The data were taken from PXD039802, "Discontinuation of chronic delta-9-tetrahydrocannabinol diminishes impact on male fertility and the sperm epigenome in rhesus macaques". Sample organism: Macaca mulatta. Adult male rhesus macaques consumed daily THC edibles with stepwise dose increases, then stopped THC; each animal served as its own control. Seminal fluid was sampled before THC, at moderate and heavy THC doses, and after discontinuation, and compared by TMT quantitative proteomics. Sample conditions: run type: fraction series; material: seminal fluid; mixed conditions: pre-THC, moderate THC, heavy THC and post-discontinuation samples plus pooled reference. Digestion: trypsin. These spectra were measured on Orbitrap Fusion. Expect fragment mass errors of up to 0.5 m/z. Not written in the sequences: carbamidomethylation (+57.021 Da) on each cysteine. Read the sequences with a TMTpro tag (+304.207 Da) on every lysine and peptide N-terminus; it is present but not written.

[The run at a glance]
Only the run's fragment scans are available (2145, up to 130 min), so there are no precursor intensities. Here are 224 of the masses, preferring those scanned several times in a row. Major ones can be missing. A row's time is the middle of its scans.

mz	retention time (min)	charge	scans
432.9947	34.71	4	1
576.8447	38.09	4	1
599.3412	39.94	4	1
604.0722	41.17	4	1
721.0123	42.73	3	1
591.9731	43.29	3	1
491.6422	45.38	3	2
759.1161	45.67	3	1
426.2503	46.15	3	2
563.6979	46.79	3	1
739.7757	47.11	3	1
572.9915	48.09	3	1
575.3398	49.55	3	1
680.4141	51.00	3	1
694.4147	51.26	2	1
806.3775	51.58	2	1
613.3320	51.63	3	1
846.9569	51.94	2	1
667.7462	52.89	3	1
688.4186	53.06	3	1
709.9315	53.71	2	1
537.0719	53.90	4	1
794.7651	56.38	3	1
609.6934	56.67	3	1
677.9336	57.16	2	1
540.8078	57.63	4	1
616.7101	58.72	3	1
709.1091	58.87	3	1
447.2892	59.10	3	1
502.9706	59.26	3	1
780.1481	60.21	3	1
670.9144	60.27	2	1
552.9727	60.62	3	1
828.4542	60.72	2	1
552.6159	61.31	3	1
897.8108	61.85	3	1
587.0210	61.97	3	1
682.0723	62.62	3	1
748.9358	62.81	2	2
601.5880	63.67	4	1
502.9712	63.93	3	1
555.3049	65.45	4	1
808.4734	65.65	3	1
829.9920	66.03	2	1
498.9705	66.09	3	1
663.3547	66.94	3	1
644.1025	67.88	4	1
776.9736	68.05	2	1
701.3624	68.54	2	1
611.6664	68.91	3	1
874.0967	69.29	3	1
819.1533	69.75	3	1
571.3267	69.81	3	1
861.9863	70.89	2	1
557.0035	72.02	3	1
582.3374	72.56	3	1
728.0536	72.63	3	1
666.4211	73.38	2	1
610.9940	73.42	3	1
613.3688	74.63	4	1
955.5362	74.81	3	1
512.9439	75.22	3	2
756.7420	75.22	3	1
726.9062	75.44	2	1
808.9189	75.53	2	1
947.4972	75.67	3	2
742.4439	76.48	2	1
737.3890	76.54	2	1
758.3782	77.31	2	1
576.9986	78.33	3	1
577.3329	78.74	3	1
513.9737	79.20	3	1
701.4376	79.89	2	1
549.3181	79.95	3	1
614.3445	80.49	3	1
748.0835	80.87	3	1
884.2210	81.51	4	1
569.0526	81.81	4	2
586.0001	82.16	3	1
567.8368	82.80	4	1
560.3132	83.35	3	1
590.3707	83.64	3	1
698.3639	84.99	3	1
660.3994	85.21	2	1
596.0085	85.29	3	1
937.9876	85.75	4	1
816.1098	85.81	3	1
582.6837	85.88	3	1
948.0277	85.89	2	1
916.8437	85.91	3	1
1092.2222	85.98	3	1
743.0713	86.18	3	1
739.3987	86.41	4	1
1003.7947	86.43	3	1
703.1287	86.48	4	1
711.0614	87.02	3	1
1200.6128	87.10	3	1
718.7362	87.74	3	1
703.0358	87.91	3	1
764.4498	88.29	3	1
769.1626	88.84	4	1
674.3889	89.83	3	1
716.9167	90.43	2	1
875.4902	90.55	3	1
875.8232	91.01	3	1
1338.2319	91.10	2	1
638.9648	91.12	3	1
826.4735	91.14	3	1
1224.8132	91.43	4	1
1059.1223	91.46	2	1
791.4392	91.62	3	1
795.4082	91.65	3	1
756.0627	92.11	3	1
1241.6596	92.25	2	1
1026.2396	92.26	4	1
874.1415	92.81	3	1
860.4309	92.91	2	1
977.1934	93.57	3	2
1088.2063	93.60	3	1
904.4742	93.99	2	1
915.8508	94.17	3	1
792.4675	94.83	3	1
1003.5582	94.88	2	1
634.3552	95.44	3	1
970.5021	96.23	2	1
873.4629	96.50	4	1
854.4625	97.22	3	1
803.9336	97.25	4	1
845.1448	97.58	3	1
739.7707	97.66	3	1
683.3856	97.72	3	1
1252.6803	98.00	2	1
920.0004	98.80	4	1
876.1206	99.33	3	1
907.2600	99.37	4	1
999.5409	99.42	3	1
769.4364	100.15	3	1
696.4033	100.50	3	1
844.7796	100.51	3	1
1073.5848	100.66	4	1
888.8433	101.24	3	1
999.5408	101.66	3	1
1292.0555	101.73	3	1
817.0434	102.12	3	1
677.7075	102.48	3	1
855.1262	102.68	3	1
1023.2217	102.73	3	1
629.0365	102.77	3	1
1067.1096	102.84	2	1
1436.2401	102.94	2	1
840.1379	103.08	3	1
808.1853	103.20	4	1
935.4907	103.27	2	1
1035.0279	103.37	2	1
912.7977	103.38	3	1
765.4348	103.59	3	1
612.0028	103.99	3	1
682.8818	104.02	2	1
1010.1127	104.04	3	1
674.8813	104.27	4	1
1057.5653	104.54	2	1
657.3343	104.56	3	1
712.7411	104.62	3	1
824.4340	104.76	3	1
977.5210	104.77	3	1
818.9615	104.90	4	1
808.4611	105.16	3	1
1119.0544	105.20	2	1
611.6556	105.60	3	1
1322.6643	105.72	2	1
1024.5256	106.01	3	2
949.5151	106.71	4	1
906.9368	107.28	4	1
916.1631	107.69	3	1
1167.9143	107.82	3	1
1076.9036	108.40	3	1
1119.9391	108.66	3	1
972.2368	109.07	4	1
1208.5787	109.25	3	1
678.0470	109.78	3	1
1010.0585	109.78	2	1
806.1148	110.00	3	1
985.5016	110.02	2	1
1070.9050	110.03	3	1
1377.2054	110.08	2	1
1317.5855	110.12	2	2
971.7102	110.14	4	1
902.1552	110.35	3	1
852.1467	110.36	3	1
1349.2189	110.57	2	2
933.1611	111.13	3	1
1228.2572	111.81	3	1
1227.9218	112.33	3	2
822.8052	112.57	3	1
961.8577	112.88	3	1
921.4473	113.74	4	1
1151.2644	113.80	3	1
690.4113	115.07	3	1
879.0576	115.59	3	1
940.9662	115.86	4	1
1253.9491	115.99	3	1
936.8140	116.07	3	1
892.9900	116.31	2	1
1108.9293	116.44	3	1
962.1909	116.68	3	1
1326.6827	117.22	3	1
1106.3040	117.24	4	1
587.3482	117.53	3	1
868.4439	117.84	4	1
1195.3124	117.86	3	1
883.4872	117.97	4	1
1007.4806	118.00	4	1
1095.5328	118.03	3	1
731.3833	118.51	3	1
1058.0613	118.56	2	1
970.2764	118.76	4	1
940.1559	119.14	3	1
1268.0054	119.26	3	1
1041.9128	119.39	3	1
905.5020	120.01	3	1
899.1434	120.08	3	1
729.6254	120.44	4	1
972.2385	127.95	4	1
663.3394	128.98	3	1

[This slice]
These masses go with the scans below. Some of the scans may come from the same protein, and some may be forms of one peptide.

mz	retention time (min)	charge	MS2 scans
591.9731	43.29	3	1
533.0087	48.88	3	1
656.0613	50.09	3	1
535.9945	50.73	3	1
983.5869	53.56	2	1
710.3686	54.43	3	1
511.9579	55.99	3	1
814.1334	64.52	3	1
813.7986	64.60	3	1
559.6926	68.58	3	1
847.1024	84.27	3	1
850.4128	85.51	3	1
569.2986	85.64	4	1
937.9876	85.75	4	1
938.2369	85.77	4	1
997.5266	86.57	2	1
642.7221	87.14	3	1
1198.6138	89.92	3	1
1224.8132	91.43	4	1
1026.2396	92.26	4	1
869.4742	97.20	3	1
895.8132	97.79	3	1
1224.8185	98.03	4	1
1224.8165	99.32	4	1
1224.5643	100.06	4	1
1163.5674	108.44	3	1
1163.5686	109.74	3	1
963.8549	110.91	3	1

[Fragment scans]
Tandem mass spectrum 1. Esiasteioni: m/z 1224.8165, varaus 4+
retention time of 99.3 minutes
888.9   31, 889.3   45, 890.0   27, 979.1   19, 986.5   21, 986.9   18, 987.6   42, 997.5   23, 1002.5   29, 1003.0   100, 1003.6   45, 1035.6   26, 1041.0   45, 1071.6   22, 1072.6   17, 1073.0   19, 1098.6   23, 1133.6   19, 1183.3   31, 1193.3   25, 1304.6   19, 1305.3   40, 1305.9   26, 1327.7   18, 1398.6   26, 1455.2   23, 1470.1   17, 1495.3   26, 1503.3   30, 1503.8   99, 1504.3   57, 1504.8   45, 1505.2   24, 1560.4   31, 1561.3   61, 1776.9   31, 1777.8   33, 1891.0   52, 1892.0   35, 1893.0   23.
Matched peaks: y13 2+ (986.5), y15 2+ +GI (1071.6), y23 2+ (1503.3), y24 2+ +N (1560.4), y24 3+ (1041.0), b6 (1098.6), b8 +TQ (1327.7), b9 +A (1398.6), b12 +TNY (1776.9), b13 +N (1891.0), y19 2+ or y31 3+ (1304.6), b12 isotope (1777.8), b13 isotope (1892.0)
Best candidate: WESNYNTQATNYNPGDQSTDYGIFQINSHYWCNNGK isolated at M+1
Estimated probability: 55%
Also possible: WESNYNTQATNYNPGDQ(deam)STDYGIFQINSHYWCNNGK, probability 5%; WESNYNTQATNYNPGDQSTDYGIFQINSHYWCNN(deam)GK, probability 5%

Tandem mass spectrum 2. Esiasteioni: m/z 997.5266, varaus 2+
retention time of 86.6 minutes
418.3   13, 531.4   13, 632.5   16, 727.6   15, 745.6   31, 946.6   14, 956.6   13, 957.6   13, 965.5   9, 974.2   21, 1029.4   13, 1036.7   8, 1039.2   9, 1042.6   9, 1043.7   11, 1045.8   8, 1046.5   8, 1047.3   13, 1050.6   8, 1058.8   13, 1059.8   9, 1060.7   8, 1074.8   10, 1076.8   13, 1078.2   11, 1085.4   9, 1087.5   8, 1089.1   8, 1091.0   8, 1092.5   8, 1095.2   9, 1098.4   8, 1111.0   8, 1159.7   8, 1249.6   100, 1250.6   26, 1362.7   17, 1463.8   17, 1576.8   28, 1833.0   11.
Matched peaks: y11 (1249.6), y12 +L (1362.7), y13 +T (1463.8), y14 +L (1576.8), b1 +L (418.3), b2 +L (531.4), b3 +T (632.5), b4 +L (745.6), b4-H2O (727.6), y11 isotope (1250.6)
Best candidate: LLTLPGCSSSCPLER
Estimated probability: 90%

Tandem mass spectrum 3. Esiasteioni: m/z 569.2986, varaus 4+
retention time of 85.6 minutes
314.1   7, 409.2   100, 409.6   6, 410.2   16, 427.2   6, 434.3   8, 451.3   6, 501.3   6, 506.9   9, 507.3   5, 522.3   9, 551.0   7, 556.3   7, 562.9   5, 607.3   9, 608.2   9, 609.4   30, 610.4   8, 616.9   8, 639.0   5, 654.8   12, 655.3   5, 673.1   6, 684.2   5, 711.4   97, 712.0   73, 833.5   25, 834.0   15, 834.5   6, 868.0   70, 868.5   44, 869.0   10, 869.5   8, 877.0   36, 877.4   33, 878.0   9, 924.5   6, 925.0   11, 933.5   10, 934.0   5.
Matched peaks: y3 +PHR (409.2), y4 +L (522.3), y5 +S (609.4), y7 2+ +PF (427.2), b1 +E (434.3), b8 2+ (654.8), b9 2+ +L (711.4), b12 2+ +PFS (877.0), b13 2+ +L (933.5), y10-H2O 2+ (616.9), b12-H2O 2+ (868.0), b13-H2O 2+ (924.5), b11 2+ or a5 (833.5), y5 isotope (610.4)
Best candidate: EPQDSYHFLPFSLPHR
Estimated probability: 90%

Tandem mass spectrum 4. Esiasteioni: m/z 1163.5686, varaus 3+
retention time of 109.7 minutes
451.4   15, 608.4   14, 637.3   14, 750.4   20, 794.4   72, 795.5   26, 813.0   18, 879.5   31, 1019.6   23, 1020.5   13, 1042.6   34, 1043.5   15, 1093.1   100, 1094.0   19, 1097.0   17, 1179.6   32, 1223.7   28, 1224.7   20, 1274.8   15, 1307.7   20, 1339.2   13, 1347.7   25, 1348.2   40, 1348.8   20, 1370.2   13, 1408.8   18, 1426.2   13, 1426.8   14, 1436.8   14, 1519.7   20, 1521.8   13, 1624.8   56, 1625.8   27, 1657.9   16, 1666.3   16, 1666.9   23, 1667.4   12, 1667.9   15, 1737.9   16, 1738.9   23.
Matched peaks: y3 +YIR (451.4), y5 +GE (637.3), y6 +L (750.4), y7 +E (879.5), y8 +Y (1042.6), y9 +H (1179.6), y10 +Q (1307.7), y11 +E (1436.8), y13 +GM (1624.8), y13 2+ (813.0), y14 +L (1737.9), y23 2+ (1348.2), b3 +ESS (608.4), b4 +W (794.4), b6 +PQ (1019.6), b8 +GF (1223.7), b10 +GQ (1408.8), b11 +L (1521.8), b21 2+ (1370.2), b22 2+ +L (1426.8), b26 2+ (1657.9), y23-H2O 2+ (1339.2), b4 isotope (795.5), b6 isotope (1020.5), y8 isotope (1043.5), b8 isotope (1224.7), y13 isotope (1625.8)
Best candidate: ESSWPQGFGQLTQ(deam)LGMEQHYELGEYIR
Estimated probability: 70%
Also possible: ESSWPQ(deam)GFGQLTQLGMEQHYELGEYIR, probability 10%; ESSWPQGFGQLTQLGMEQHYELGEYIR isolated at M+1, probability 10%

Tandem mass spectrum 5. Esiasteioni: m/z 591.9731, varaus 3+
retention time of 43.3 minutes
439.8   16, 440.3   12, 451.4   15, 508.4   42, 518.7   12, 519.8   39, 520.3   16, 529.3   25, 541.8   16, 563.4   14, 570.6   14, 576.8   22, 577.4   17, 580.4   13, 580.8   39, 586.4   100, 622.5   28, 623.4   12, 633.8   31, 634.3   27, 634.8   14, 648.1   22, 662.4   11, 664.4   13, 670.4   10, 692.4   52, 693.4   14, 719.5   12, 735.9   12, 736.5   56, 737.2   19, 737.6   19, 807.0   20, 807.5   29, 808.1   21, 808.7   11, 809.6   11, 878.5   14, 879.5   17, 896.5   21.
Matched peaks: y1 +K (451.4), y2 +G (508.4), y3 +N (622.5), y4 +N (736.5), y5 +C (896.5), y6 2+ +W (541.8), b2 +SH (529.3), b3 +Y (692.4), b4 +W (878.5), b4 2+ (439.8), b5 2+ +C (519.8), b6 2+ +N (576.8), b7 2+ +N (633.8), b8 2+ +G (662.4), a3 (664.4), b3 isotope (693.4)
Best candidate: SHYWCNNGK
Estimated probability: 99%

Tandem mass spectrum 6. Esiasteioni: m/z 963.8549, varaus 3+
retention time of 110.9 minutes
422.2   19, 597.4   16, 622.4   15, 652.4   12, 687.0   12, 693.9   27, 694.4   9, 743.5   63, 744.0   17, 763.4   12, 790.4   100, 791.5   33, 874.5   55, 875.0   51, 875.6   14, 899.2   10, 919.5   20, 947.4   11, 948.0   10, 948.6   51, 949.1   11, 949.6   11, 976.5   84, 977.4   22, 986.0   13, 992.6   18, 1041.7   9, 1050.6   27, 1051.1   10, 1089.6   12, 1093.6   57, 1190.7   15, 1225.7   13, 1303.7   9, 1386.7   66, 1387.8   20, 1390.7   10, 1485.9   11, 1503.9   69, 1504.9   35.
Matched peaks: y3 +SCR (422.2), y5 +SI (622.4), y7 +PA (790.4), y8 +E (919.5), y9 +G (976.5), y10 +L (1089.6), y13 +PVT (1386.7), y13 2+ (693.9), y17 2+ (899.2), b4 (763.4), b6 +TQ (992.6), b7 +T (1093.6), b9 +PL (1303.7), b10 +S (1390.7), b11 +L (1503.9), b16 2+ (986.0), b17 2+ +E (1050.6), b11-H2O (1485.9), b15-H2O 2+ (948.6), b17-H2O 2+ (1041.7), b21-H2O 2+ (1225.7), y11 or b8 (1190.7), y7 isotope (791.5), y9 isotope (977.4), y13 isotope (1387.8), b11 isotope (1504.9)
Best candidate: DIVMTQTPLSLPVTLGEPASISCR
Estimated probability: 99%

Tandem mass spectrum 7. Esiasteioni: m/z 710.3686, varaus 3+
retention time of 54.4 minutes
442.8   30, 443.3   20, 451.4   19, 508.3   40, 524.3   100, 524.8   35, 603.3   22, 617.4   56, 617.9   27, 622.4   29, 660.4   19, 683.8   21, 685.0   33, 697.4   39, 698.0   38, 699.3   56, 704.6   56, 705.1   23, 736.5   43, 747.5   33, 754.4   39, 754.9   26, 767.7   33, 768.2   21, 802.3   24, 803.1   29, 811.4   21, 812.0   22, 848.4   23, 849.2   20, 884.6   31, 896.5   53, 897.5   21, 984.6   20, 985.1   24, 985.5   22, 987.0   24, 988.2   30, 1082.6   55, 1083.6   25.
Relative to scan 5, the neutral mass is about 355.19 Da heavier. The peaks in common include scan 5's y1, y2, y3, y4 and y5. Moved by the same mass, divided by the ion's charge: that scan's b2 to 884.6 (b5 here), b4 2+ to 617.4 (b7 2+ here), b5 2+ to 697.4 (b8 2+ here), b6 2+ to 754.4 (b9 2+ here), b7 2+ to 811.4 (b10 2+ here).
Matched peaks: y1 +K (451.4), y2 +G (508.3), y3 +N (622.4), y4 +N (736.5), y5 +C (896.5), y6 +W (1082.6), y11 2+ (849.2), b3 +QIN (660.4), b4 +S (747.5), b5 +H (884.6), b5 2+ (442.8), b6 2+ +Y (524.3), b7 2+ +W (617.4), b8 2+ +C (697.4), b9 2+ +N (754.4), b10 2+ +N (811.4), prec-H2O 3+ (704.6), y5 isotope (897.5), y6 isotope (1083.6)
Best candidate: QINSHYWCNNGK
Estimated probability: 99%

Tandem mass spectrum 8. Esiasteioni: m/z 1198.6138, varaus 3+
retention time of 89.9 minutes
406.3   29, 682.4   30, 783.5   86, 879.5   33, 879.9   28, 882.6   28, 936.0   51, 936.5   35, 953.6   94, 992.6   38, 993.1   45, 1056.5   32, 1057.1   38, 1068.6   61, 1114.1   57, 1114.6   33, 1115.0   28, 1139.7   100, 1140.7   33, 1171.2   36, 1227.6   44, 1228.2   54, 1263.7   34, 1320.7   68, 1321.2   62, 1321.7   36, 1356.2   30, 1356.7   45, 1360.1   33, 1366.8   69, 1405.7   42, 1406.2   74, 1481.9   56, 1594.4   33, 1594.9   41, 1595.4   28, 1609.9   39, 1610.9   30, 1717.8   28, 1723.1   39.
Matched peaks: y3 +CAK (682.4), y4 +T (783.5), y5 +V (882.6), y6 +A (953.6), y7 +D (1068.6), y8 +A (1139.7), y10 +NI (1366.8), y12 +QD (1609.9), y13 +L (1723.1), y27 2+ (1594.4), b1 +T (406.3), b14 2+ (879.5), b15 2+ +L (936.0), b16 2+ +L (992.6), b17 2+ +Q (1056.5), b18 2+ +D (1114.1), b19 2+ +N (1171.2), b20 2+ +I (1227.6), b22 2+ +AD (1320.7), b23 2+ +A (1356.2), b24 2+ +V (1405.7), y11 or y24 2+ (1481.9), y8 isotope (1140.7), y12 isotope (1610.9)
Best candidate: TPGAVNACHISCNALLQDNIADAVTCAK isolated at M+1
Estimated probability: 75%
Also possible: TPGAVNACHISCNALLQ(deam)DNIADAVTCAK, probability 5%

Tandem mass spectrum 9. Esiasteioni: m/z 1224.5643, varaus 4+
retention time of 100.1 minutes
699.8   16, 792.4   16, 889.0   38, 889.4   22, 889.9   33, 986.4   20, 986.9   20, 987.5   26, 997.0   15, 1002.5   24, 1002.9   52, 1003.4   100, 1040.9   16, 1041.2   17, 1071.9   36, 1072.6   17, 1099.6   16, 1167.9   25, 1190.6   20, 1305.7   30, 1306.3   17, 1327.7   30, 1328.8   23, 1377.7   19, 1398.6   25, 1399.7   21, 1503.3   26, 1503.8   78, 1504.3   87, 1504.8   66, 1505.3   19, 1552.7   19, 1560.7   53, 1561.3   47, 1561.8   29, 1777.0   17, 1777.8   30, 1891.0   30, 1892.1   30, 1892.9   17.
Matched peaks: y10 2+ (792.4), y13 2+ +FQI (986.4), y15 2+ +GI (1071.9), y23 2+ (1503.3), y23 3+ (1002.9), y24 3+ +N (1040.9), y28 3+ (1190.6), b8 (1327.7), b9 +A (1398.6), b9 2+ (699.8), b12 +TNY (1777.0), b12 2+ (889.0), b21 2+ (1377.7), b8 isotope (1328.8), b9 isotope (1399.7)
Best candidate: WESNYNTQATNYNPGDQSTDYGIFQINSHYWCNNGK
Estimated probability: 60%

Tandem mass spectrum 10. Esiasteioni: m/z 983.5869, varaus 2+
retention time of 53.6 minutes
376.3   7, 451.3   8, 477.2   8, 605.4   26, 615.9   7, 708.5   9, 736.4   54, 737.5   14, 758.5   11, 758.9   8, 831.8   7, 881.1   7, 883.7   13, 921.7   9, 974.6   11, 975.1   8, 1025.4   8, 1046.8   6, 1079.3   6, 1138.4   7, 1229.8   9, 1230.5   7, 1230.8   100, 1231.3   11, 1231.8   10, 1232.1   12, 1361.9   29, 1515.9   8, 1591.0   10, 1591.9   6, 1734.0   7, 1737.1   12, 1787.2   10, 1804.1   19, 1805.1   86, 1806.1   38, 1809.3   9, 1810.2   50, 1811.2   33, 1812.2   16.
Matched peaks: y1 +K (451.3), y2 +K (883.7), y3 +Y (1046.8), y5 +PS (1230.8), y5 2+ (615.9), y6 +M (1361.9), y8 +TQ (1591.0), b1 +A (376.3), b2 +T (477.2), b3 +Q (605.4), b4 +M (736.4), b8 (1515.9), b8 2+ (758.5), a4 (708.5), prec-H2O 2+ (974.6), b4 isotope (737.5), y8 isotope (1591.9)
Best candidate: ATQMPSYKK
Estimated probability: 99%

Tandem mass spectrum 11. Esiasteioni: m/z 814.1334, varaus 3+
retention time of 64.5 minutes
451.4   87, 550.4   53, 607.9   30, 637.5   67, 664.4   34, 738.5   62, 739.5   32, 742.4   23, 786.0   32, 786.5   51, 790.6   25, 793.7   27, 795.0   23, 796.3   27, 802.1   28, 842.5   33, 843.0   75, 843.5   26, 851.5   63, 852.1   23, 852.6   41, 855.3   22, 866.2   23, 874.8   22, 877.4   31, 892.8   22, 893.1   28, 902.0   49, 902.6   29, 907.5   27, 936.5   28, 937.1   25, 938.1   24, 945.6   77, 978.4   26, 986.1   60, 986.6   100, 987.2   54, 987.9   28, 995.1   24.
Matched peaks: y1 +K (451.4), y2 +V (550.4), y3 +S (637.5), y4 +T (738.5), y5 +L (851.5), b8 2+ (607.9), b9 2+ +L (664.4), b12 2+ +SSS (795.0), b14 2+ +LT (902.0), b15 2+ +S (945.6), b16 2+ +V (995.1), b14-H2O 2+ (893.1), b15-H2O 2+ (936.5), b11-H2O 2+ or a4 (742.4), y4 isotope (739.5)
Best candidate: SLHQQSTQLSSSLTSVK isolated at M+1
Estimated probability: 90%

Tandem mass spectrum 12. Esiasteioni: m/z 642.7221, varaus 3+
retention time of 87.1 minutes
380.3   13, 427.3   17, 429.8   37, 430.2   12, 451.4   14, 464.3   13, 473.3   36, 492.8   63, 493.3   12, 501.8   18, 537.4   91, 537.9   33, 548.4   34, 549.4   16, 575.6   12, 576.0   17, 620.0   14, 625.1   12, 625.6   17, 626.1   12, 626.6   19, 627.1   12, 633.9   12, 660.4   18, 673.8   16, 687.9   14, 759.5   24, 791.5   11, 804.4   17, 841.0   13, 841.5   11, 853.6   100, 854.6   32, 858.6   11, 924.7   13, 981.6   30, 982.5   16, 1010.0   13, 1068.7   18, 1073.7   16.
Matched peaks: y8 (853.6), y8 2+ (427.3), y9 +A (924.7), y10 +G (981.6), y11 +S (1068.7), b4 (660.4), b5 +V (759.5), b6 +V (858.6), b6 2+ (429.8), b8 2+ +SG (501.8), b9 +A (1073.7), b9 2+ (537.4), b14 2+ (791.5), b15 2+ +V (841.0), y12-H2O 2+ (575.6), y13-H2O 2+ (625.1), b8-H2O 2+ (492.8), b2-NH3 or b7 2+ (473.3), y8 isotope (854.6), y10 isotope (982.5)
Best candidate: ANVAVVSGAPLQGLVAR
Estimated probability: 90%

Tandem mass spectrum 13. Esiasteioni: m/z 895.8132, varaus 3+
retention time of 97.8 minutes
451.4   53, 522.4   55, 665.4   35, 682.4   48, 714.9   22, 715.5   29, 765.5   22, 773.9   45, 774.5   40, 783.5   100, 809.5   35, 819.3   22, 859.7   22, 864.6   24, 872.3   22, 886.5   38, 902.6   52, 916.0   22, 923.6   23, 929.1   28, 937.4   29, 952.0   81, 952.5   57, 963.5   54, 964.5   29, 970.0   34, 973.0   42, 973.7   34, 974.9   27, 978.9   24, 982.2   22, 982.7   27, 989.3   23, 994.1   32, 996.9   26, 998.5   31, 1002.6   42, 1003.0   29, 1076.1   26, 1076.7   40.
Matched peaks: y1 +K (451.4), y2 +A (522.4), y3 +C (682.4), y4 +T (783.5), b3 +ISC (665.4), b6 +NAL (963.5), b7 +L (1076.7), b11 2+ (773.9), b12 2+ +A (809.5), b14 2+ +DA (902.6), b15 2+ +V (952.0), b16 2+ +T (1002.6), y5-H2O (864.6), b6 isotope (964.5)
Best candidate: ISCNALLQDNIADAVTCAK
Estimated probability: 90%

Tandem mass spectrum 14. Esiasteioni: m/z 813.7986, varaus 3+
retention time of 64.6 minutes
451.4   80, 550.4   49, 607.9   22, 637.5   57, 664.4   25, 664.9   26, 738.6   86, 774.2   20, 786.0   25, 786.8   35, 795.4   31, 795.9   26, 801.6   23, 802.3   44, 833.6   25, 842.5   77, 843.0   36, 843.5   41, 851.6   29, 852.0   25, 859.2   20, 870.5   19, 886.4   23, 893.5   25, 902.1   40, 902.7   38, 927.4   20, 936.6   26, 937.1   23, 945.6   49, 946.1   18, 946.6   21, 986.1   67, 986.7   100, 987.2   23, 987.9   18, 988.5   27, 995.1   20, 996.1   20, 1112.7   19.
Matched peaks: y1 +K (451.4), y2 +V (550.4), y3 +S (637.5), y4 +T (738.6), y5 +L (851.6), y8 +SSS (1112.7), b8 2+ (607.9), b9 2+ +L (664.4), b12 2+ +SSS (795.4), b14 2+ +LT (902.1), b15 2+ +S (945.6), b16 2+ +V (995.1), y5-H2O (833.6), b12-H2O 2+ (786.0), b13-H2O 2+ (842.5), b15-H2O 2+ (936.6), b16-H2O 2+ (986.1)
Best candidate: SLHQQSTQLSSSLTSVK
Estimated probability: 90%

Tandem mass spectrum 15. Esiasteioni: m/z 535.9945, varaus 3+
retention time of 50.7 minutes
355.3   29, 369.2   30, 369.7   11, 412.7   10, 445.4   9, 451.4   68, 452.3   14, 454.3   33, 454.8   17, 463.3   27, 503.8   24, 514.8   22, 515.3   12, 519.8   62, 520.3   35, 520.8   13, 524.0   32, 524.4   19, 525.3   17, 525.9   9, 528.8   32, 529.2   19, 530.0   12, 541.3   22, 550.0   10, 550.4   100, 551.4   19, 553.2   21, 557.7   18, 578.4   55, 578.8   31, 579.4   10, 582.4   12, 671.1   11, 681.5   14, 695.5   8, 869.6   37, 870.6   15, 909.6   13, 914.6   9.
Matched peaks: y1 +K (451.4), y2 +V (550.4), y3 +M (681.5), y5 +ST (869.6), b2 +VH (541.3), b4 2+ +PV (369.2), b5 2+ +S (412.7), b6 2+ +T (463.3), b7 2+ +M (528.8), b8 2+ +V (578.4), b6-H2O 2+ (454.3), b7-H2O 2+ (519.8), y1 isotope (452.3), y2 isotope (551.4), y5 isotope (870.6)
Best candidate: VHPVSTMVK
Estimated probability: 99%

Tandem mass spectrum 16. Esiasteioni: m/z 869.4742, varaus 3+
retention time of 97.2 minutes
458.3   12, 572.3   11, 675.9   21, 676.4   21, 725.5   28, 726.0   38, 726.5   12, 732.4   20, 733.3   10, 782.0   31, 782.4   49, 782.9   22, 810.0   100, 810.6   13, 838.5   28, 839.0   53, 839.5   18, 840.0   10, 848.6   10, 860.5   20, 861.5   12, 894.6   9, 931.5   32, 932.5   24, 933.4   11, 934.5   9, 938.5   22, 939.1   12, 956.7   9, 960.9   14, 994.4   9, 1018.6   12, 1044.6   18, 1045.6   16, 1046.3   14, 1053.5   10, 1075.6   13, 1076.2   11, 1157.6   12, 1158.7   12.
Matched peaks: y4 (458.3), y5 +N (572.3), y6 +C (732.4), y7 +Q (860.5), y8 +A (931.5), y9 +L (1044.6), y10 +L (1157.6), b9 2+ (675.9), b10 2+ +V (725.5), b11 2+ +L (782.4), b12 2+ +L (838.5), b14 2+ +AQ (938.5), y6 isotope (733.3), y7 isotope (861.5), y8 isotope (932.5)
Best candidate: RDYEAIGIQVLLAQCNPSVR
Estimated probability: 99%

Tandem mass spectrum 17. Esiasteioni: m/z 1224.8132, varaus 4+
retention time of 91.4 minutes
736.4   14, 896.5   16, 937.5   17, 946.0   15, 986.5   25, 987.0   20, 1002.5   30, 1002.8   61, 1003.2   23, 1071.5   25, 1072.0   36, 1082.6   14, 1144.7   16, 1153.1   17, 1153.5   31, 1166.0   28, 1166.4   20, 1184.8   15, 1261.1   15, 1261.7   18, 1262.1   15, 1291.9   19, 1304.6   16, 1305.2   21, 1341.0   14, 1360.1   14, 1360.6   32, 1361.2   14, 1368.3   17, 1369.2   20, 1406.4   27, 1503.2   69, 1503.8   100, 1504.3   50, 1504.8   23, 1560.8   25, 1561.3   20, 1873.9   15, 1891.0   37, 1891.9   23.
Matched peaks: y4 (736.4), y5 +C (896.5), y6 +W (1082.6), y13 2+ (986.5), y15 2+ +GI (1072.0), y16 2+ +Y (1153.5), y18 2+ +TD (1261.1), y19 2+ +S (1304.6), y23 2+ (1503.8), y23 3+ (1002.8), y24 2+ +N (1560.8), b13 (1891.0), y20-H2O 2+ (1360.1), b13-NH3 (1873.9), y20 2+ or b21-H2O 2+ (1369.2), b13 isotope (1891.9)
Best candidate: WESNYNTQATNYNPGDQ(deam)STDYGIFQINSHYWCNNGK
Estimated probability: 15%
Also possible: WESNYNTQATNYNPGDQSTDYGIFQIN(deam)SHYWCNNGK, probability 15%; WESNYNTQATNYN(deam)PGDQSTDYGIFQINSHYWCNNGK, probability 10%; WESNYNTQATNYNPGDQSTDYGIFQINSHYWCNNGK isolated at M+1, probability 10%

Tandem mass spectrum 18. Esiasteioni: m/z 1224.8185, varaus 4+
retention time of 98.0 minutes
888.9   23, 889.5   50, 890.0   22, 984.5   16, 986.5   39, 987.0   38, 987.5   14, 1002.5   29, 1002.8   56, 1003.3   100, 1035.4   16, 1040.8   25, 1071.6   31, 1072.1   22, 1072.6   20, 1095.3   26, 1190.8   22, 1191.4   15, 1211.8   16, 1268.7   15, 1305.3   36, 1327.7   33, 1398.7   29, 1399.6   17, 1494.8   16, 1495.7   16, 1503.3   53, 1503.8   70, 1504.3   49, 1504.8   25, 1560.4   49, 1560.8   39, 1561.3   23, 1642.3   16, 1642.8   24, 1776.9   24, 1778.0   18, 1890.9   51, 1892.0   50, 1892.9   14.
Matched peaks: y13 2+ (986.5), y15 2+ +GI (1071.6), y23 2+ (1503.3), y23 3+ (1002.8), y24 2+ +N (1560.4), y24 3+ (1040.8), y25 3+ +Y (1095.3), b5 (984.5), b8 +NTQ (1327.7), b9 +A (1398.7), b12 +TNY (1776.9), b12 2+ (888.9), b13 +N (1890.9), b9 isotope (1399.6), b12 isotope (1778.0), b13 isotope (1892.0)
Best candidate: WESNYNTQATNYNPGDQSTDYGIFQINSHYWCNNGK isolated at M+1
Estimated probability: 40%
Also possible: WESNYNTQATNYNPGDQSTDYGIFQINSHYWCNN(deam)GK, probability 5%

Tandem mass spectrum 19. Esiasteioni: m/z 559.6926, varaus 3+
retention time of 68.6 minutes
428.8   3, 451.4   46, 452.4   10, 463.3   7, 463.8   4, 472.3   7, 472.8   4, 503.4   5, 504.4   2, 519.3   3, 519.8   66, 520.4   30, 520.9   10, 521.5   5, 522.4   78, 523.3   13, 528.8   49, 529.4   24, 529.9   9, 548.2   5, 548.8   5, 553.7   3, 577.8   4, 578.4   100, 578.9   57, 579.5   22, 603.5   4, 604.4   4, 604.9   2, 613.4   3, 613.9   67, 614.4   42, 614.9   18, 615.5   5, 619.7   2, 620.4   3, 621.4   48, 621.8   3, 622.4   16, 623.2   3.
Matched peaks: y1 +K (451.4), y2 +A (522.4), y3 +V (621.4), b2 +VV (503.4), b7 2+ (528.8), b8 2+ +V (578.4), b9 2+ +A (613.9), y1 isotope (452.4), y2 isotope (523.3)
Best candidate: VVPQQSLVAK
Estimated probability: 90%

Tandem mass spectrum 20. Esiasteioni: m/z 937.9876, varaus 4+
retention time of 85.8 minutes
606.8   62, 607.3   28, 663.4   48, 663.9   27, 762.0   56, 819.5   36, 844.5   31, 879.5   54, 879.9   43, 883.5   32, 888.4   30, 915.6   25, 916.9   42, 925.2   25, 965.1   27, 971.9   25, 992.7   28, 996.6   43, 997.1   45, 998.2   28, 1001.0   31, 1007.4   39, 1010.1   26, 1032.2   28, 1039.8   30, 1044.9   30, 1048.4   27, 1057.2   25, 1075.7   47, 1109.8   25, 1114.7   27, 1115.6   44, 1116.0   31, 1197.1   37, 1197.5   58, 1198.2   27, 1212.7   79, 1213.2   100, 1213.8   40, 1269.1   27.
Matched peaks: y7 (1109.8), y15 2+ (996.6), y16 2+ +A (1032.2), y20 2+ (1269.1), y24 3+ (1007.4), y28 3+ (1115.6), b6 (844.5), b7 +A (915.6), b8 +C (1075.7), b9 2+ +H (606.8), b10 2+ +I (663.4), b14 2+ (879.5), b16 2+ +LL (992.7), b9 or y19 2+ (1212.7)
Best candidate: TPGAVNACHISCNALLQDNIADAVTCAKR
Estimated probability: 99%

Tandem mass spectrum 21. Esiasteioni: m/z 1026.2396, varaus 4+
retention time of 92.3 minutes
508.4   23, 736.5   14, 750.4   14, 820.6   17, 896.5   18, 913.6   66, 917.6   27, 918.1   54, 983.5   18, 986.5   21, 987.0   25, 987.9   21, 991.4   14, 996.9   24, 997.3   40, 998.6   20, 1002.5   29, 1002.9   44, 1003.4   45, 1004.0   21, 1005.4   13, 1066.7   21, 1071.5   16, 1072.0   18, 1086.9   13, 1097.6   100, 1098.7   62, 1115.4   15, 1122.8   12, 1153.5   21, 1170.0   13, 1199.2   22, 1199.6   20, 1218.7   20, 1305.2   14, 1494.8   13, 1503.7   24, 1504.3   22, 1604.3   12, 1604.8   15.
Relative to scan 7, this peptide measures about 1972.85 Da heavier. Recurring here: scan 7's y2, y4 and y5.
Matched peaks: y2 +GK (508.4), y4 +NN (736.5), y5 +C (896.5), y13 2+ (986.5), y15 2+ +GI (1071.5), y16 2+ +Y (1153.5), y23 3+ (1002.9), b5 (820.6), b6 +Y (983.5), b7 +N (1097.6), b11 (1494.8), b7 isotope (1098.7)
Best candidate: TQATNYNPGDQSTDYGIFQINSHYWCNNGK
Estimated probability: 90%

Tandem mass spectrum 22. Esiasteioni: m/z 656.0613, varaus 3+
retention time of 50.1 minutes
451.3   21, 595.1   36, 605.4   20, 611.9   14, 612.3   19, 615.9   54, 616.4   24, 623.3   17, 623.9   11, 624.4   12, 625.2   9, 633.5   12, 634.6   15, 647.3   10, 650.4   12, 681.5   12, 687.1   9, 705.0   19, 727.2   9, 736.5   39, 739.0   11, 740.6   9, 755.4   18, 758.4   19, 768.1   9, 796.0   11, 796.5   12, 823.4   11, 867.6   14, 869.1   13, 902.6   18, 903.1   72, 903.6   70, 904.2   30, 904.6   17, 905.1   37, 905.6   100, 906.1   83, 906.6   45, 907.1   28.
Same neutral mass as scan 10, in a different charge state, but 3 min earlier. Shared peaks include that scan's b3, b4, b8 2+, y1 and y5 2+.
Matched peaks: y1 +K (451.3), y5 2+ (615.9), y6 2+ +M (681.5), y8 2+ +TQ (796.0), b3 +ATQ (605.4), b4 +M (736.5), b8 2+ (758.4), prec-H2O 3+ (650.4)
Best candidate: ATQMPSYKK
Estimated probability: 95%

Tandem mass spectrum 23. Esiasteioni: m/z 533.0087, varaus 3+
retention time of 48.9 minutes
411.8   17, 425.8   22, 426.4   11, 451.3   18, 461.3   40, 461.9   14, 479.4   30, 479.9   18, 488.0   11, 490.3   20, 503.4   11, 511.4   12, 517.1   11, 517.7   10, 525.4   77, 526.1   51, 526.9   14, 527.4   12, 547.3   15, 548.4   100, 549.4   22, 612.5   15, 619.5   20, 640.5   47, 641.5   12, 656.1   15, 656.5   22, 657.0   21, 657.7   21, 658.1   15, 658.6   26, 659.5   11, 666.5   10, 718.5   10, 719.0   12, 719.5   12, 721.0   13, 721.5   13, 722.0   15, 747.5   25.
Matched peaks: y1 +K (451.3), y2 +P (548.4), y4 +AQ (747.5), y6 2+ +PL (479.4), b2 +VV (503.4), b3 +H (640.5), b5 2+ +PL (425.8), b6 2+ +A (461.3), b7 2+ +Q (525.4), a3 (612.5), y2 isotope (549.4), b3 isotope (641.5)
Best candidate: VVHPLAQPK
Estimated probability: 99%

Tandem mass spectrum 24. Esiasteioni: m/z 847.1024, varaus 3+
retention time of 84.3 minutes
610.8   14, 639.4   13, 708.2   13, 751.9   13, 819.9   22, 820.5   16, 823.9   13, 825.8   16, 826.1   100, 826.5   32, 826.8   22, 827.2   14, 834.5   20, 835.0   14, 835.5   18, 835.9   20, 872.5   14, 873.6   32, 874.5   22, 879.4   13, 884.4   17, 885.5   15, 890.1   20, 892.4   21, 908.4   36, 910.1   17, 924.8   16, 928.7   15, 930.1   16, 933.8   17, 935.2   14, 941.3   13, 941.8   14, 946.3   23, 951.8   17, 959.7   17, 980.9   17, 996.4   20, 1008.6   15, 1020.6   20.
Matched peaks: y5 (873.6), y6 +F (1020.6), y8 2+ +SL (610.8), y10 2+ +HG (708.2), y14 2+ (951.8), b5 (884.4), y3 or y9 2+ (639.4), y5 isotope (874.5)
Best candidate: GEM(ox)MDLQHGSLFFSTSK
Estimated probability: 50%
Also possible: GEMM(ox)DLQHGSLFFSTSK, probability 40%
Too few site-determining ions to place the modification firmly.

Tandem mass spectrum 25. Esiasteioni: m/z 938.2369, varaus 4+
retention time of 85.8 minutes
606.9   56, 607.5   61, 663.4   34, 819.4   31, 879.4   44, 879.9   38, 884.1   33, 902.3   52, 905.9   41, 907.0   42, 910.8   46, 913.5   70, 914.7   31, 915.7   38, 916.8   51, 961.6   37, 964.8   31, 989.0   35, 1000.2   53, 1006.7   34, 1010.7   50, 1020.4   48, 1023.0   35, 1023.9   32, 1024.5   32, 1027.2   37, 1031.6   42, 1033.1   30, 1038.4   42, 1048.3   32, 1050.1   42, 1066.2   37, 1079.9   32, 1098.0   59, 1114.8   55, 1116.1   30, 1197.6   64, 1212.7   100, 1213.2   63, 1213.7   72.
Matched peaks: y2 +KR (607.5), y19 2+ (1213.2), b9 (1212.7), b14 2+ (879.4), b18 2+ (1114.8)
Best candidate: TPGAVNACHISCNALLQ(deam)DNIADAVTCAKR
Estimated probability: 25%
Also possible: TPGAVNACHISCN(deam)ALLQDNIADAVTCAKR, probability 10%; TPGAVNACHISCNALLQDNIADAVTCAKR isolated at M+1, probability 5%

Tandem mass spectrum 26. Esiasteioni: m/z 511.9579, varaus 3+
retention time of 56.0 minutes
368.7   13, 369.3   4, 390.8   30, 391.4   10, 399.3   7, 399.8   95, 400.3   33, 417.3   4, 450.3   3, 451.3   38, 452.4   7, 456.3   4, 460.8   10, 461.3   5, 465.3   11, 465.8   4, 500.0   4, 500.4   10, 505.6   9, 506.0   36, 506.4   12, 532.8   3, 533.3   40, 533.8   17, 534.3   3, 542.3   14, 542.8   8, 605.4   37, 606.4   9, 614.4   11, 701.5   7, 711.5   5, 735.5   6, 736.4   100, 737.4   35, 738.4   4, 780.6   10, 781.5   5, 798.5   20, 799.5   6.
Compared with scan 10, this peptide measures about 432.31 Da lighter. Recurring here: scan 10's b3, b4 and y1. Shifted by that mass, divided by the ion's charge: that scan's b8 2+ to 542.3 (b7 2+ here), y3 to 614.4 (y2 here), y5 to 798.5 (y4 here), y5 2+ to 399.8 (y4 2+ here).
Matched peaks: y1 +K (451.3), y2 +Y (614.4), y3 +S (701.5), y4 +P (798.5), y4 2+ (399.8), y5 2+ +M (465.3), b3 +ATQ (605.4), b4 +M (736.4), b4 2+ (368.7), b5 2+ +P (417.3), b6 2+ +S (460.8), b7 2+ +Y (542.3), y4-H2O 2+ (390.8), b7-H2O 2+ (533.3), prec-H2O 3+ (506.0), y1 isotope (452.4), b3 isotope (606.4), b4 isotope (737.4), y4 isotope (799.5)
Best candidate: ATQMPSYK
Estimated probability: 99%

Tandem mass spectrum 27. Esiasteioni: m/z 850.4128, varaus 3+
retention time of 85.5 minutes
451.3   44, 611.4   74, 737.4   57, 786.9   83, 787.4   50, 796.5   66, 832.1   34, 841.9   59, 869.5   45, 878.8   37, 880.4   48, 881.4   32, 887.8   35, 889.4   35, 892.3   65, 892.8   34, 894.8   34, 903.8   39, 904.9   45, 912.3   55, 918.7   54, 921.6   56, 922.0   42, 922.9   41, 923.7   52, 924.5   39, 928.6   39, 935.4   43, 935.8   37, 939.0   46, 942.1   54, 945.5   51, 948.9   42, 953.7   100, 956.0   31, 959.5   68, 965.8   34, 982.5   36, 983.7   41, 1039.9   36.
Matched peaks: y1 +K (451.3), y2 +C (611.4), y4 +GQ (796.5), y5 +Y (959.5), b5 (869.5)
Best candidate: DCGMTPFYQSVYGQCK
Estimated probability: 90%

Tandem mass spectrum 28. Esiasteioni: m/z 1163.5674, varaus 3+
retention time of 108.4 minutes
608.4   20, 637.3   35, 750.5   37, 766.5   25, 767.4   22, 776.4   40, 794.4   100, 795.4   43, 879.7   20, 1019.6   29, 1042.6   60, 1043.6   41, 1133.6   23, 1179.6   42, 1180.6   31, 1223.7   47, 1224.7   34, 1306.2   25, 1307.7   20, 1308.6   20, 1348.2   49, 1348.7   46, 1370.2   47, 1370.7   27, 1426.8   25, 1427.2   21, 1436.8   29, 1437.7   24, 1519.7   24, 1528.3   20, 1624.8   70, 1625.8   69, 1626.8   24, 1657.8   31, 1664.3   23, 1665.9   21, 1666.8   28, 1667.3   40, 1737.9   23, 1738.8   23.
Matched peaks: y5 (637.3), y6 +L (750.5), y7 +E (879.7), y8 +Y (1042.6), y9 +H (1179.6), y10 +Q (1307.7), y11 +E (1436.8), y13 +GM (1624.8), y14 +L (1737.9), y19 2+ (1133.6), y23 2+ (1348.2), y26 2+ +SSW (1528.3), b3 +ESS (608.4), b4 +W (794.4), b6 +PQ (1019.6), b8 +GF (1223.7), b21 2+ (1370.2), b22 2+ +L (1426.8), b26 2+ (1657.8), b4-H2O (776.4), a4 (766.5), b4 isotope (795.4), y8 isotope (1043.6), y9 isotope (1180.6), b8 isotope (1224.7), y10 isotope (1308.6), y11 isotope (1437.7), y13 isotope (1625.8), y14 isotope (1738.8)
Best candidate: ESSWPQGFGQLTQ(deam)LGMEQHYELGEYIR
Estimated probability: 35%
Also possible: ESSWPQGFGQLTQLGMEQ(deam)HYELGEYIR, probability 30%; ESSWPQGFGQ(deam)LTQLGMEQHYELGEYIR, probability 20%
Too few site-determining ions to place the modification firmly.

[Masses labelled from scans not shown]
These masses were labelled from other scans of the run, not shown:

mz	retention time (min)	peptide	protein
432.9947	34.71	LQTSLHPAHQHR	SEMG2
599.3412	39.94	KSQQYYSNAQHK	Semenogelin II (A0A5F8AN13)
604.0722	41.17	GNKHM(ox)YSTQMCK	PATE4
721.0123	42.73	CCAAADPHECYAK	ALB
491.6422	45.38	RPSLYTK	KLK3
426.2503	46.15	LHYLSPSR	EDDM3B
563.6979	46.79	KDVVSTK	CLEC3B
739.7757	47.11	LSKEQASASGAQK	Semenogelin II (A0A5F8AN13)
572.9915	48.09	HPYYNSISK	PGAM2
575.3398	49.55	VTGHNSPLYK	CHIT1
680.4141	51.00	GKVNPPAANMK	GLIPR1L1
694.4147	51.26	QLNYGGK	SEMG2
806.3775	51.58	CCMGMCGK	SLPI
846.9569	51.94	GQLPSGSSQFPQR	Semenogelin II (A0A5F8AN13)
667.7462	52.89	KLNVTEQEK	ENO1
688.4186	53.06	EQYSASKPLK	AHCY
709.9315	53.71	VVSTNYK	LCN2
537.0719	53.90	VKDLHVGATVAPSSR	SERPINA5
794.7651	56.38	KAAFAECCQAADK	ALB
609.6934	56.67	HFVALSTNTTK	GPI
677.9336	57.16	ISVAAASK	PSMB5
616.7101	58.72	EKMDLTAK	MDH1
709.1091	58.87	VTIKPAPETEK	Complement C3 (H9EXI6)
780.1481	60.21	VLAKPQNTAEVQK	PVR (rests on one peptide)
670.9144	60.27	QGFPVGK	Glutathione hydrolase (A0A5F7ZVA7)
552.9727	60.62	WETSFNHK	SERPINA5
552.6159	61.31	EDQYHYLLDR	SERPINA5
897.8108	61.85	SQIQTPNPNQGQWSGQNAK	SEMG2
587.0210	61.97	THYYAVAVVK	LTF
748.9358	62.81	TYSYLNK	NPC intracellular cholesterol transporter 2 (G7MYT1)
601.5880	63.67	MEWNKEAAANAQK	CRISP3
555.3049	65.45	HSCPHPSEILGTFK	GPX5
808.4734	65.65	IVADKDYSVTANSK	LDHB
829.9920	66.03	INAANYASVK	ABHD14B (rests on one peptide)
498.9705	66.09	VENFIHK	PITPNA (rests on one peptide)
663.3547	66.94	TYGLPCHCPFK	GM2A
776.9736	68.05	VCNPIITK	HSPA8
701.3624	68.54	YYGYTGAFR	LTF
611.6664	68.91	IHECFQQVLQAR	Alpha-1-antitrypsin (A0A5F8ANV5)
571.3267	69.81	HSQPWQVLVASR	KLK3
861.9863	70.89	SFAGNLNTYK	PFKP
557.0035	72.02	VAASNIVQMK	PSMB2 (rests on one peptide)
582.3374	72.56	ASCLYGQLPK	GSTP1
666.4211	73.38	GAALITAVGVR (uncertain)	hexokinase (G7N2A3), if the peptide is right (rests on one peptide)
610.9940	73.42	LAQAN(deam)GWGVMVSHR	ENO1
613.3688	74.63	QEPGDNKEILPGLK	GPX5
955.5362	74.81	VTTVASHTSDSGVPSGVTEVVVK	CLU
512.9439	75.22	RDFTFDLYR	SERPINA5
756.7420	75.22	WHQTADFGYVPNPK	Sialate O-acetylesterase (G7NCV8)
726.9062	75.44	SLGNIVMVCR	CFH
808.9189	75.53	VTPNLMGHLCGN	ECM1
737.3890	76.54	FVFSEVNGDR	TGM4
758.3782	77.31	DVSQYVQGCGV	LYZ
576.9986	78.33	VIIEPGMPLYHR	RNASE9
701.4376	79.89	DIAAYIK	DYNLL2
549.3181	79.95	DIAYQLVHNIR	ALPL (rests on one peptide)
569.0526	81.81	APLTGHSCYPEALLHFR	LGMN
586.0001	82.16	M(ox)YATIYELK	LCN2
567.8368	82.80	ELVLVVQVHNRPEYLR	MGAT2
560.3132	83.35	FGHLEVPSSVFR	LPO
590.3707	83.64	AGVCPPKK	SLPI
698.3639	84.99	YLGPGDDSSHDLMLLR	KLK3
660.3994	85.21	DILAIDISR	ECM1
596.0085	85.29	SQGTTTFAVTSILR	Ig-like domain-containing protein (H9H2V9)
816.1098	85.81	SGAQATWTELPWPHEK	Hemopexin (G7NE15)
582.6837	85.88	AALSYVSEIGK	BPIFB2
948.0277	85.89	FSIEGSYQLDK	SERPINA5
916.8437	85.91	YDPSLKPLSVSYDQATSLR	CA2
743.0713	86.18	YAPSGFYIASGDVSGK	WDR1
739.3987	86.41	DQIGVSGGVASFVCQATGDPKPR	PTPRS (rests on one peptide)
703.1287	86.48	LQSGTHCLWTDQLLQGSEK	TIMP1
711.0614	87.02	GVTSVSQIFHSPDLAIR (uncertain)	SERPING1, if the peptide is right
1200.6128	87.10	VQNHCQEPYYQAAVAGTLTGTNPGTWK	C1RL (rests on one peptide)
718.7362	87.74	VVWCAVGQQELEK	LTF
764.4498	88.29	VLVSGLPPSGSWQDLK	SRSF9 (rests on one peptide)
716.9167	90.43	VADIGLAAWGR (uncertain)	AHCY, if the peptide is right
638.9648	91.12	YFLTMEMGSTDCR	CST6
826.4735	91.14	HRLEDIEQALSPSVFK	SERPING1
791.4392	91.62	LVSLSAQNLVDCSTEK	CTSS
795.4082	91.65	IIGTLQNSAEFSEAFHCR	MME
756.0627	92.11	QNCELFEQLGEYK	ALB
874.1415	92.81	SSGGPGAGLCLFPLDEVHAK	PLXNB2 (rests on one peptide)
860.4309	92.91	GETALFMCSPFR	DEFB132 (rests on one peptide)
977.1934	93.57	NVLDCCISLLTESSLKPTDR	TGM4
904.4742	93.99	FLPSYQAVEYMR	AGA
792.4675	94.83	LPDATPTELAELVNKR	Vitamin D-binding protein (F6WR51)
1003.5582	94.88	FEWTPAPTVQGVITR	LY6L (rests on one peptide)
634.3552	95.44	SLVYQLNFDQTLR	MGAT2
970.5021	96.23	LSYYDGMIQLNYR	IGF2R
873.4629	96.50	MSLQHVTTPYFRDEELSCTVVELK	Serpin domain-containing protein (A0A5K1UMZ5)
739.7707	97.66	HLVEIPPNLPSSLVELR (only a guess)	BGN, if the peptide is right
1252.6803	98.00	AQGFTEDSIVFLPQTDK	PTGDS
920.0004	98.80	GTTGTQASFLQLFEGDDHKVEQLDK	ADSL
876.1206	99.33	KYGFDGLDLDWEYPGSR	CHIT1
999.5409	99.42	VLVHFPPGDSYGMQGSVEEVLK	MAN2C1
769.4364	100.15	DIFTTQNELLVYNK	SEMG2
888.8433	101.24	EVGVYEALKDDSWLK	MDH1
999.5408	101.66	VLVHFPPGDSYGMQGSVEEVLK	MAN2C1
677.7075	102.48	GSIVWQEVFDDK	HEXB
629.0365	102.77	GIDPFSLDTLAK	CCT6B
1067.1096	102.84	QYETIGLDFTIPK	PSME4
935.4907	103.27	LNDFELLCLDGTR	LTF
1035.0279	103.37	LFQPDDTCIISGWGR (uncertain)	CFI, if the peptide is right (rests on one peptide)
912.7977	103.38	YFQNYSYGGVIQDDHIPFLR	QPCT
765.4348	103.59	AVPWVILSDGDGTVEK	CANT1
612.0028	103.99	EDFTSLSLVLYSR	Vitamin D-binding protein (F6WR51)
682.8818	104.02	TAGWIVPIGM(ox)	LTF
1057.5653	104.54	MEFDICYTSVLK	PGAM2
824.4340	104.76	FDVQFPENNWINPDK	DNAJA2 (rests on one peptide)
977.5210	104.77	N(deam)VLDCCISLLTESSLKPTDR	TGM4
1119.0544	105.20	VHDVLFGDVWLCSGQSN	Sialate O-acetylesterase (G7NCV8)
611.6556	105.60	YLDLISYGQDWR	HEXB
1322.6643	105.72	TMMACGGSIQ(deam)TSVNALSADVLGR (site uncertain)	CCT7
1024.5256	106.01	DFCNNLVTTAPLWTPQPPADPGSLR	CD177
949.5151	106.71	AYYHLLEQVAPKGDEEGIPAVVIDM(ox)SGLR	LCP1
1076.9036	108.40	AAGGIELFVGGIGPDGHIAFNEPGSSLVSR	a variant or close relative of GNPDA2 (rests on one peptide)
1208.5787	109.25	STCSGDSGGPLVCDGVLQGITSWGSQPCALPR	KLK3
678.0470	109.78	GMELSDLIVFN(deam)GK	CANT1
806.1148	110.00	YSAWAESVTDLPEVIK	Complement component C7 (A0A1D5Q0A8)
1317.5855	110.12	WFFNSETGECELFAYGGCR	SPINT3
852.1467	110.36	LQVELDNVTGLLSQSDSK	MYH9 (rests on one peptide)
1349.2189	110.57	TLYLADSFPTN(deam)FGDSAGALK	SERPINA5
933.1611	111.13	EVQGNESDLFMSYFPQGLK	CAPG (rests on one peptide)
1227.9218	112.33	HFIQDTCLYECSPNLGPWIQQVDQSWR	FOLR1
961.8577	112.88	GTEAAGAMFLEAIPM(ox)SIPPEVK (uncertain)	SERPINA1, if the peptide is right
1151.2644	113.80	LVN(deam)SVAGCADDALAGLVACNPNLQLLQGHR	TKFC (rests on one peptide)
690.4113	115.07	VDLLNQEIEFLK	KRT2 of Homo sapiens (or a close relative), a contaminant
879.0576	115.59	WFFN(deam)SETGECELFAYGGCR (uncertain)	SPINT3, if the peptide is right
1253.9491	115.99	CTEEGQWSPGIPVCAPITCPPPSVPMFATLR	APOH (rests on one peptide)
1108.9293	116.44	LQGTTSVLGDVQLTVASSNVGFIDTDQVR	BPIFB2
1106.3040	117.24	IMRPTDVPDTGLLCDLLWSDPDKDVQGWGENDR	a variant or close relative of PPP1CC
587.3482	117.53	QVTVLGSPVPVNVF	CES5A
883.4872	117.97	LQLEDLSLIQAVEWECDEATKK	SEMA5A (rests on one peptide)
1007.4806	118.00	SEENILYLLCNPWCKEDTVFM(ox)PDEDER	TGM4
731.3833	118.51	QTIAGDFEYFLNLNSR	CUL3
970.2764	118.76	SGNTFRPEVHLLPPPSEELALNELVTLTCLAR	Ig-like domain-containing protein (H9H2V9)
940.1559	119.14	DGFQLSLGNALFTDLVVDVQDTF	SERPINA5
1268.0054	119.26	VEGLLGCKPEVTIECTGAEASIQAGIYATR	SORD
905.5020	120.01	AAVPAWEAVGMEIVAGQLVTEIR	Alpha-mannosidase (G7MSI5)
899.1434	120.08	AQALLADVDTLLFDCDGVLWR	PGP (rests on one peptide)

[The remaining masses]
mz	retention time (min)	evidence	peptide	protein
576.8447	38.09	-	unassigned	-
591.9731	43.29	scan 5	SHYWCNNGK	LYZ
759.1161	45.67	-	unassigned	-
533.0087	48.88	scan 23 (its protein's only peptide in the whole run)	VVHPLAQPK	EGF (rests on one peptide)
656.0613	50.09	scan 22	ATQMPSYKK	ACP3
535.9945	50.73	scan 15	VHPVSTMVK	LDHC
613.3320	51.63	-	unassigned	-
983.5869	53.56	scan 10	ATQMPSYKK	ACP3
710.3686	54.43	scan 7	QINSHYWCNNGK	LYZ
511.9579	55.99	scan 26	ATQMPSYK	ACP3
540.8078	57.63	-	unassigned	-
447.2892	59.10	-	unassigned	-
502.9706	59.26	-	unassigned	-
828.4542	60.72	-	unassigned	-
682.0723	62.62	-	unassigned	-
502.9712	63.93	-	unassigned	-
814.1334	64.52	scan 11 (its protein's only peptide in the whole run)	SLHQQSTQLSSSLTSVK isolated at M+1	Prominin-like protein 1 (G7MSM0) (rests on one peptide)
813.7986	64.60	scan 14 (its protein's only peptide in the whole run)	SLHQQSTQLSSSLTSVK	Prominin-like protein 1 (G7MSM0) (rests on one peptide)
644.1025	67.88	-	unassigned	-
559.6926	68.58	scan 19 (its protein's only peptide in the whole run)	VVPQQSLVAK	PROM2 (rests on one peptide)
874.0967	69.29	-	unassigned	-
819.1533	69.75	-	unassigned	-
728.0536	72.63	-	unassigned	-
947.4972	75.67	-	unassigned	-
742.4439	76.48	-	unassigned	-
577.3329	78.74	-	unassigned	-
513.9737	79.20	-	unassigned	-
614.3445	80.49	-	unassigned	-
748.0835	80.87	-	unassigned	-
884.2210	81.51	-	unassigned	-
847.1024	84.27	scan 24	GEM(ox)MDLQHGSLFFSTSK (site uncertain)	LDHC
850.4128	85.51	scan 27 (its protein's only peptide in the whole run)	DCGMTPFYQSVYGQCK	FETUB (rests on one peptide)
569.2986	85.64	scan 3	EPQDSYHFLPFSLPHR	CLU
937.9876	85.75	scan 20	TPGAVNACHISCNALLQDNIADAVTCAKR	LYZ
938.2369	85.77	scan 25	TPGAVNACHISCNALLQ(deam)DNIADAVTCAKR (only a guess)	LYZ, if the peptide is right
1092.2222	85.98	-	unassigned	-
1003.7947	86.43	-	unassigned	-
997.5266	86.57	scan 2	LLTLPGCSSSCPLER	ACP3
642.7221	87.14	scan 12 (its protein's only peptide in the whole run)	ANVAVVSGAPLQGLVAR	SDCBP (rests on one peptide)
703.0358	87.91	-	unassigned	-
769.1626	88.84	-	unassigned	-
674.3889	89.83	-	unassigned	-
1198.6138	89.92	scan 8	TPGAVNACHISCNALLQDNIADAVTCAK isolated at M+1 (uncertain)	LYZ, if the peptide is right
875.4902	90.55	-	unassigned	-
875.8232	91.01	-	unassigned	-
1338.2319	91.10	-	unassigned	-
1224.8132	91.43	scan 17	WESNYNTQATNYNPGDQ(deam)STDYGIFQINSHYWCNNGK (only a guess)	LYZ, if the peptide is right
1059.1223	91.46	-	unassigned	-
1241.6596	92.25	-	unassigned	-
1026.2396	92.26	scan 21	TQATNYNPGDQSTDYGIFQINSHYWCNNGK	LYZ
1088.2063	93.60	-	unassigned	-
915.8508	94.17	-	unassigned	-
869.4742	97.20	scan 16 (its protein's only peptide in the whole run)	RDYEAIGIQVLLAQCNPSVR	SLC26A2 (rests on one peptide)
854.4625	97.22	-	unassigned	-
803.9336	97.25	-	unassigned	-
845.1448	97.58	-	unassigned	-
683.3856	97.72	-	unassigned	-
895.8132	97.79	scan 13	ISCNALLQDNIADAVTCAK	LYZ
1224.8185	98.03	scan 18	WESNYNTQATNYNPGDQSTDYGIFQINSHYWCNNGK isolated at M+1 (only a guess)	LYZ, if the peptide is right
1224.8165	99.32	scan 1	WESNYNTQATNYNPGDQSTDYGIFQINSHYWCNNGK isolated at M+1 (uncertain)	LYZ, if the peptide is right
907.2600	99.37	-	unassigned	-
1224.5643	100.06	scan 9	WESNYNTQATNYNPGDQSTDYGIFQINSHYWCNNGK (uncertain)	LYZ, if the peptide is right
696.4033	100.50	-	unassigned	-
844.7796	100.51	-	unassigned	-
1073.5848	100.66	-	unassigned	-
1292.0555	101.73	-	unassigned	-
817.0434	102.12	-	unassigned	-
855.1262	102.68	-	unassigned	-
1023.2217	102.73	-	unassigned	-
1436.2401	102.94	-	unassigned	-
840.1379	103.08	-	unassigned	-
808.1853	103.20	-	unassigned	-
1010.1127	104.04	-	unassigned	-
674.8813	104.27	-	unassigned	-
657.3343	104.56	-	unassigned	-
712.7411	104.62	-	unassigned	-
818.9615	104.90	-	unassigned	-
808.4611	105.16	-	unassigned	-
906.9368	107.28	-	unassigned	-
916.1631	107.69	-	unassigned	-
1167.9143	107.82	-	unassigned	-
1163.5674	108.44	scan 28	ESSWPQGFGQLTQ(deam)LGMEQHYELGEYIR (site uncertain)	ACP3
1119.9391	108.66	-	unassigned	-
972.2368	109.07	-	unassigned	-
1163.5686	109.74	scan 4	ESSWPQGFGQLTQ(deam)LGMEQHYELGEYIR (modification uncertain)	ACP3
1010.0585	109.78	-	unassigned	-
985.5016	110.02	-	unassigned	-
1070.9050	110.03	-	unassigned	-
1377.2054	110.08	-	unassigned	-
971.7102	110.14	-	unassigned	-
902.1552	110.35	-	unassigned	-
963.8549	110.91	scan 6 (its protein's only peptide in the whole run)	DIVMTQTPLSLPVTLGEPASISCR	IGKV2-104 (rests on one peptide)
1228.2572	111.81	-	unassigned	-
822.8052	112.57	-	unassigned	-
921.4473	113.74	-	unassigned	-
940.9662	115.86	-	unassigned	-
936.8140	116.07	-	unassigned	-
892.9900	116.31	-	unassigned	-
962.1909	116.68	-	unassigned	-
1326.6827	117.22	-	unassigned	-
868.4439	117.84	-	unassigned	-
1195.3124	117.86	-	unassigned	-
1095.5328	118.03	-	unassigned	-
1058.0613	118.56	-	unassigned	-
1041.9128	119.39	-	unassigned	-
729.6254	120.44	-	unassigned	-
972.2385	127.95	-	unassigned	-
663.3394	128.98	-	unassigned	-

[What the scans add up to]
- Scans 2, 4, 10, 22, 26 and 28: 4 peptides of acid phosphatase (ACP3, F7FVP6). These scans cover residues 60-86, 274-282 and 341-355 of its 418 residues.
- Scans 5, 7, 13, 20 and 21: 5 peptides of Lysozyme C (LYZ, P30201). These scans cover residues 58-116 of its 148 residues. Scans 1, 8, 9, 17, 18 and 25 may belong here too.
- Scans 15 and 24: 2 peptides of L-lactate dehydrogenase (LDHC, F6R1L3). These scans cover residues 78-94 and 288-296 of its 343 residues.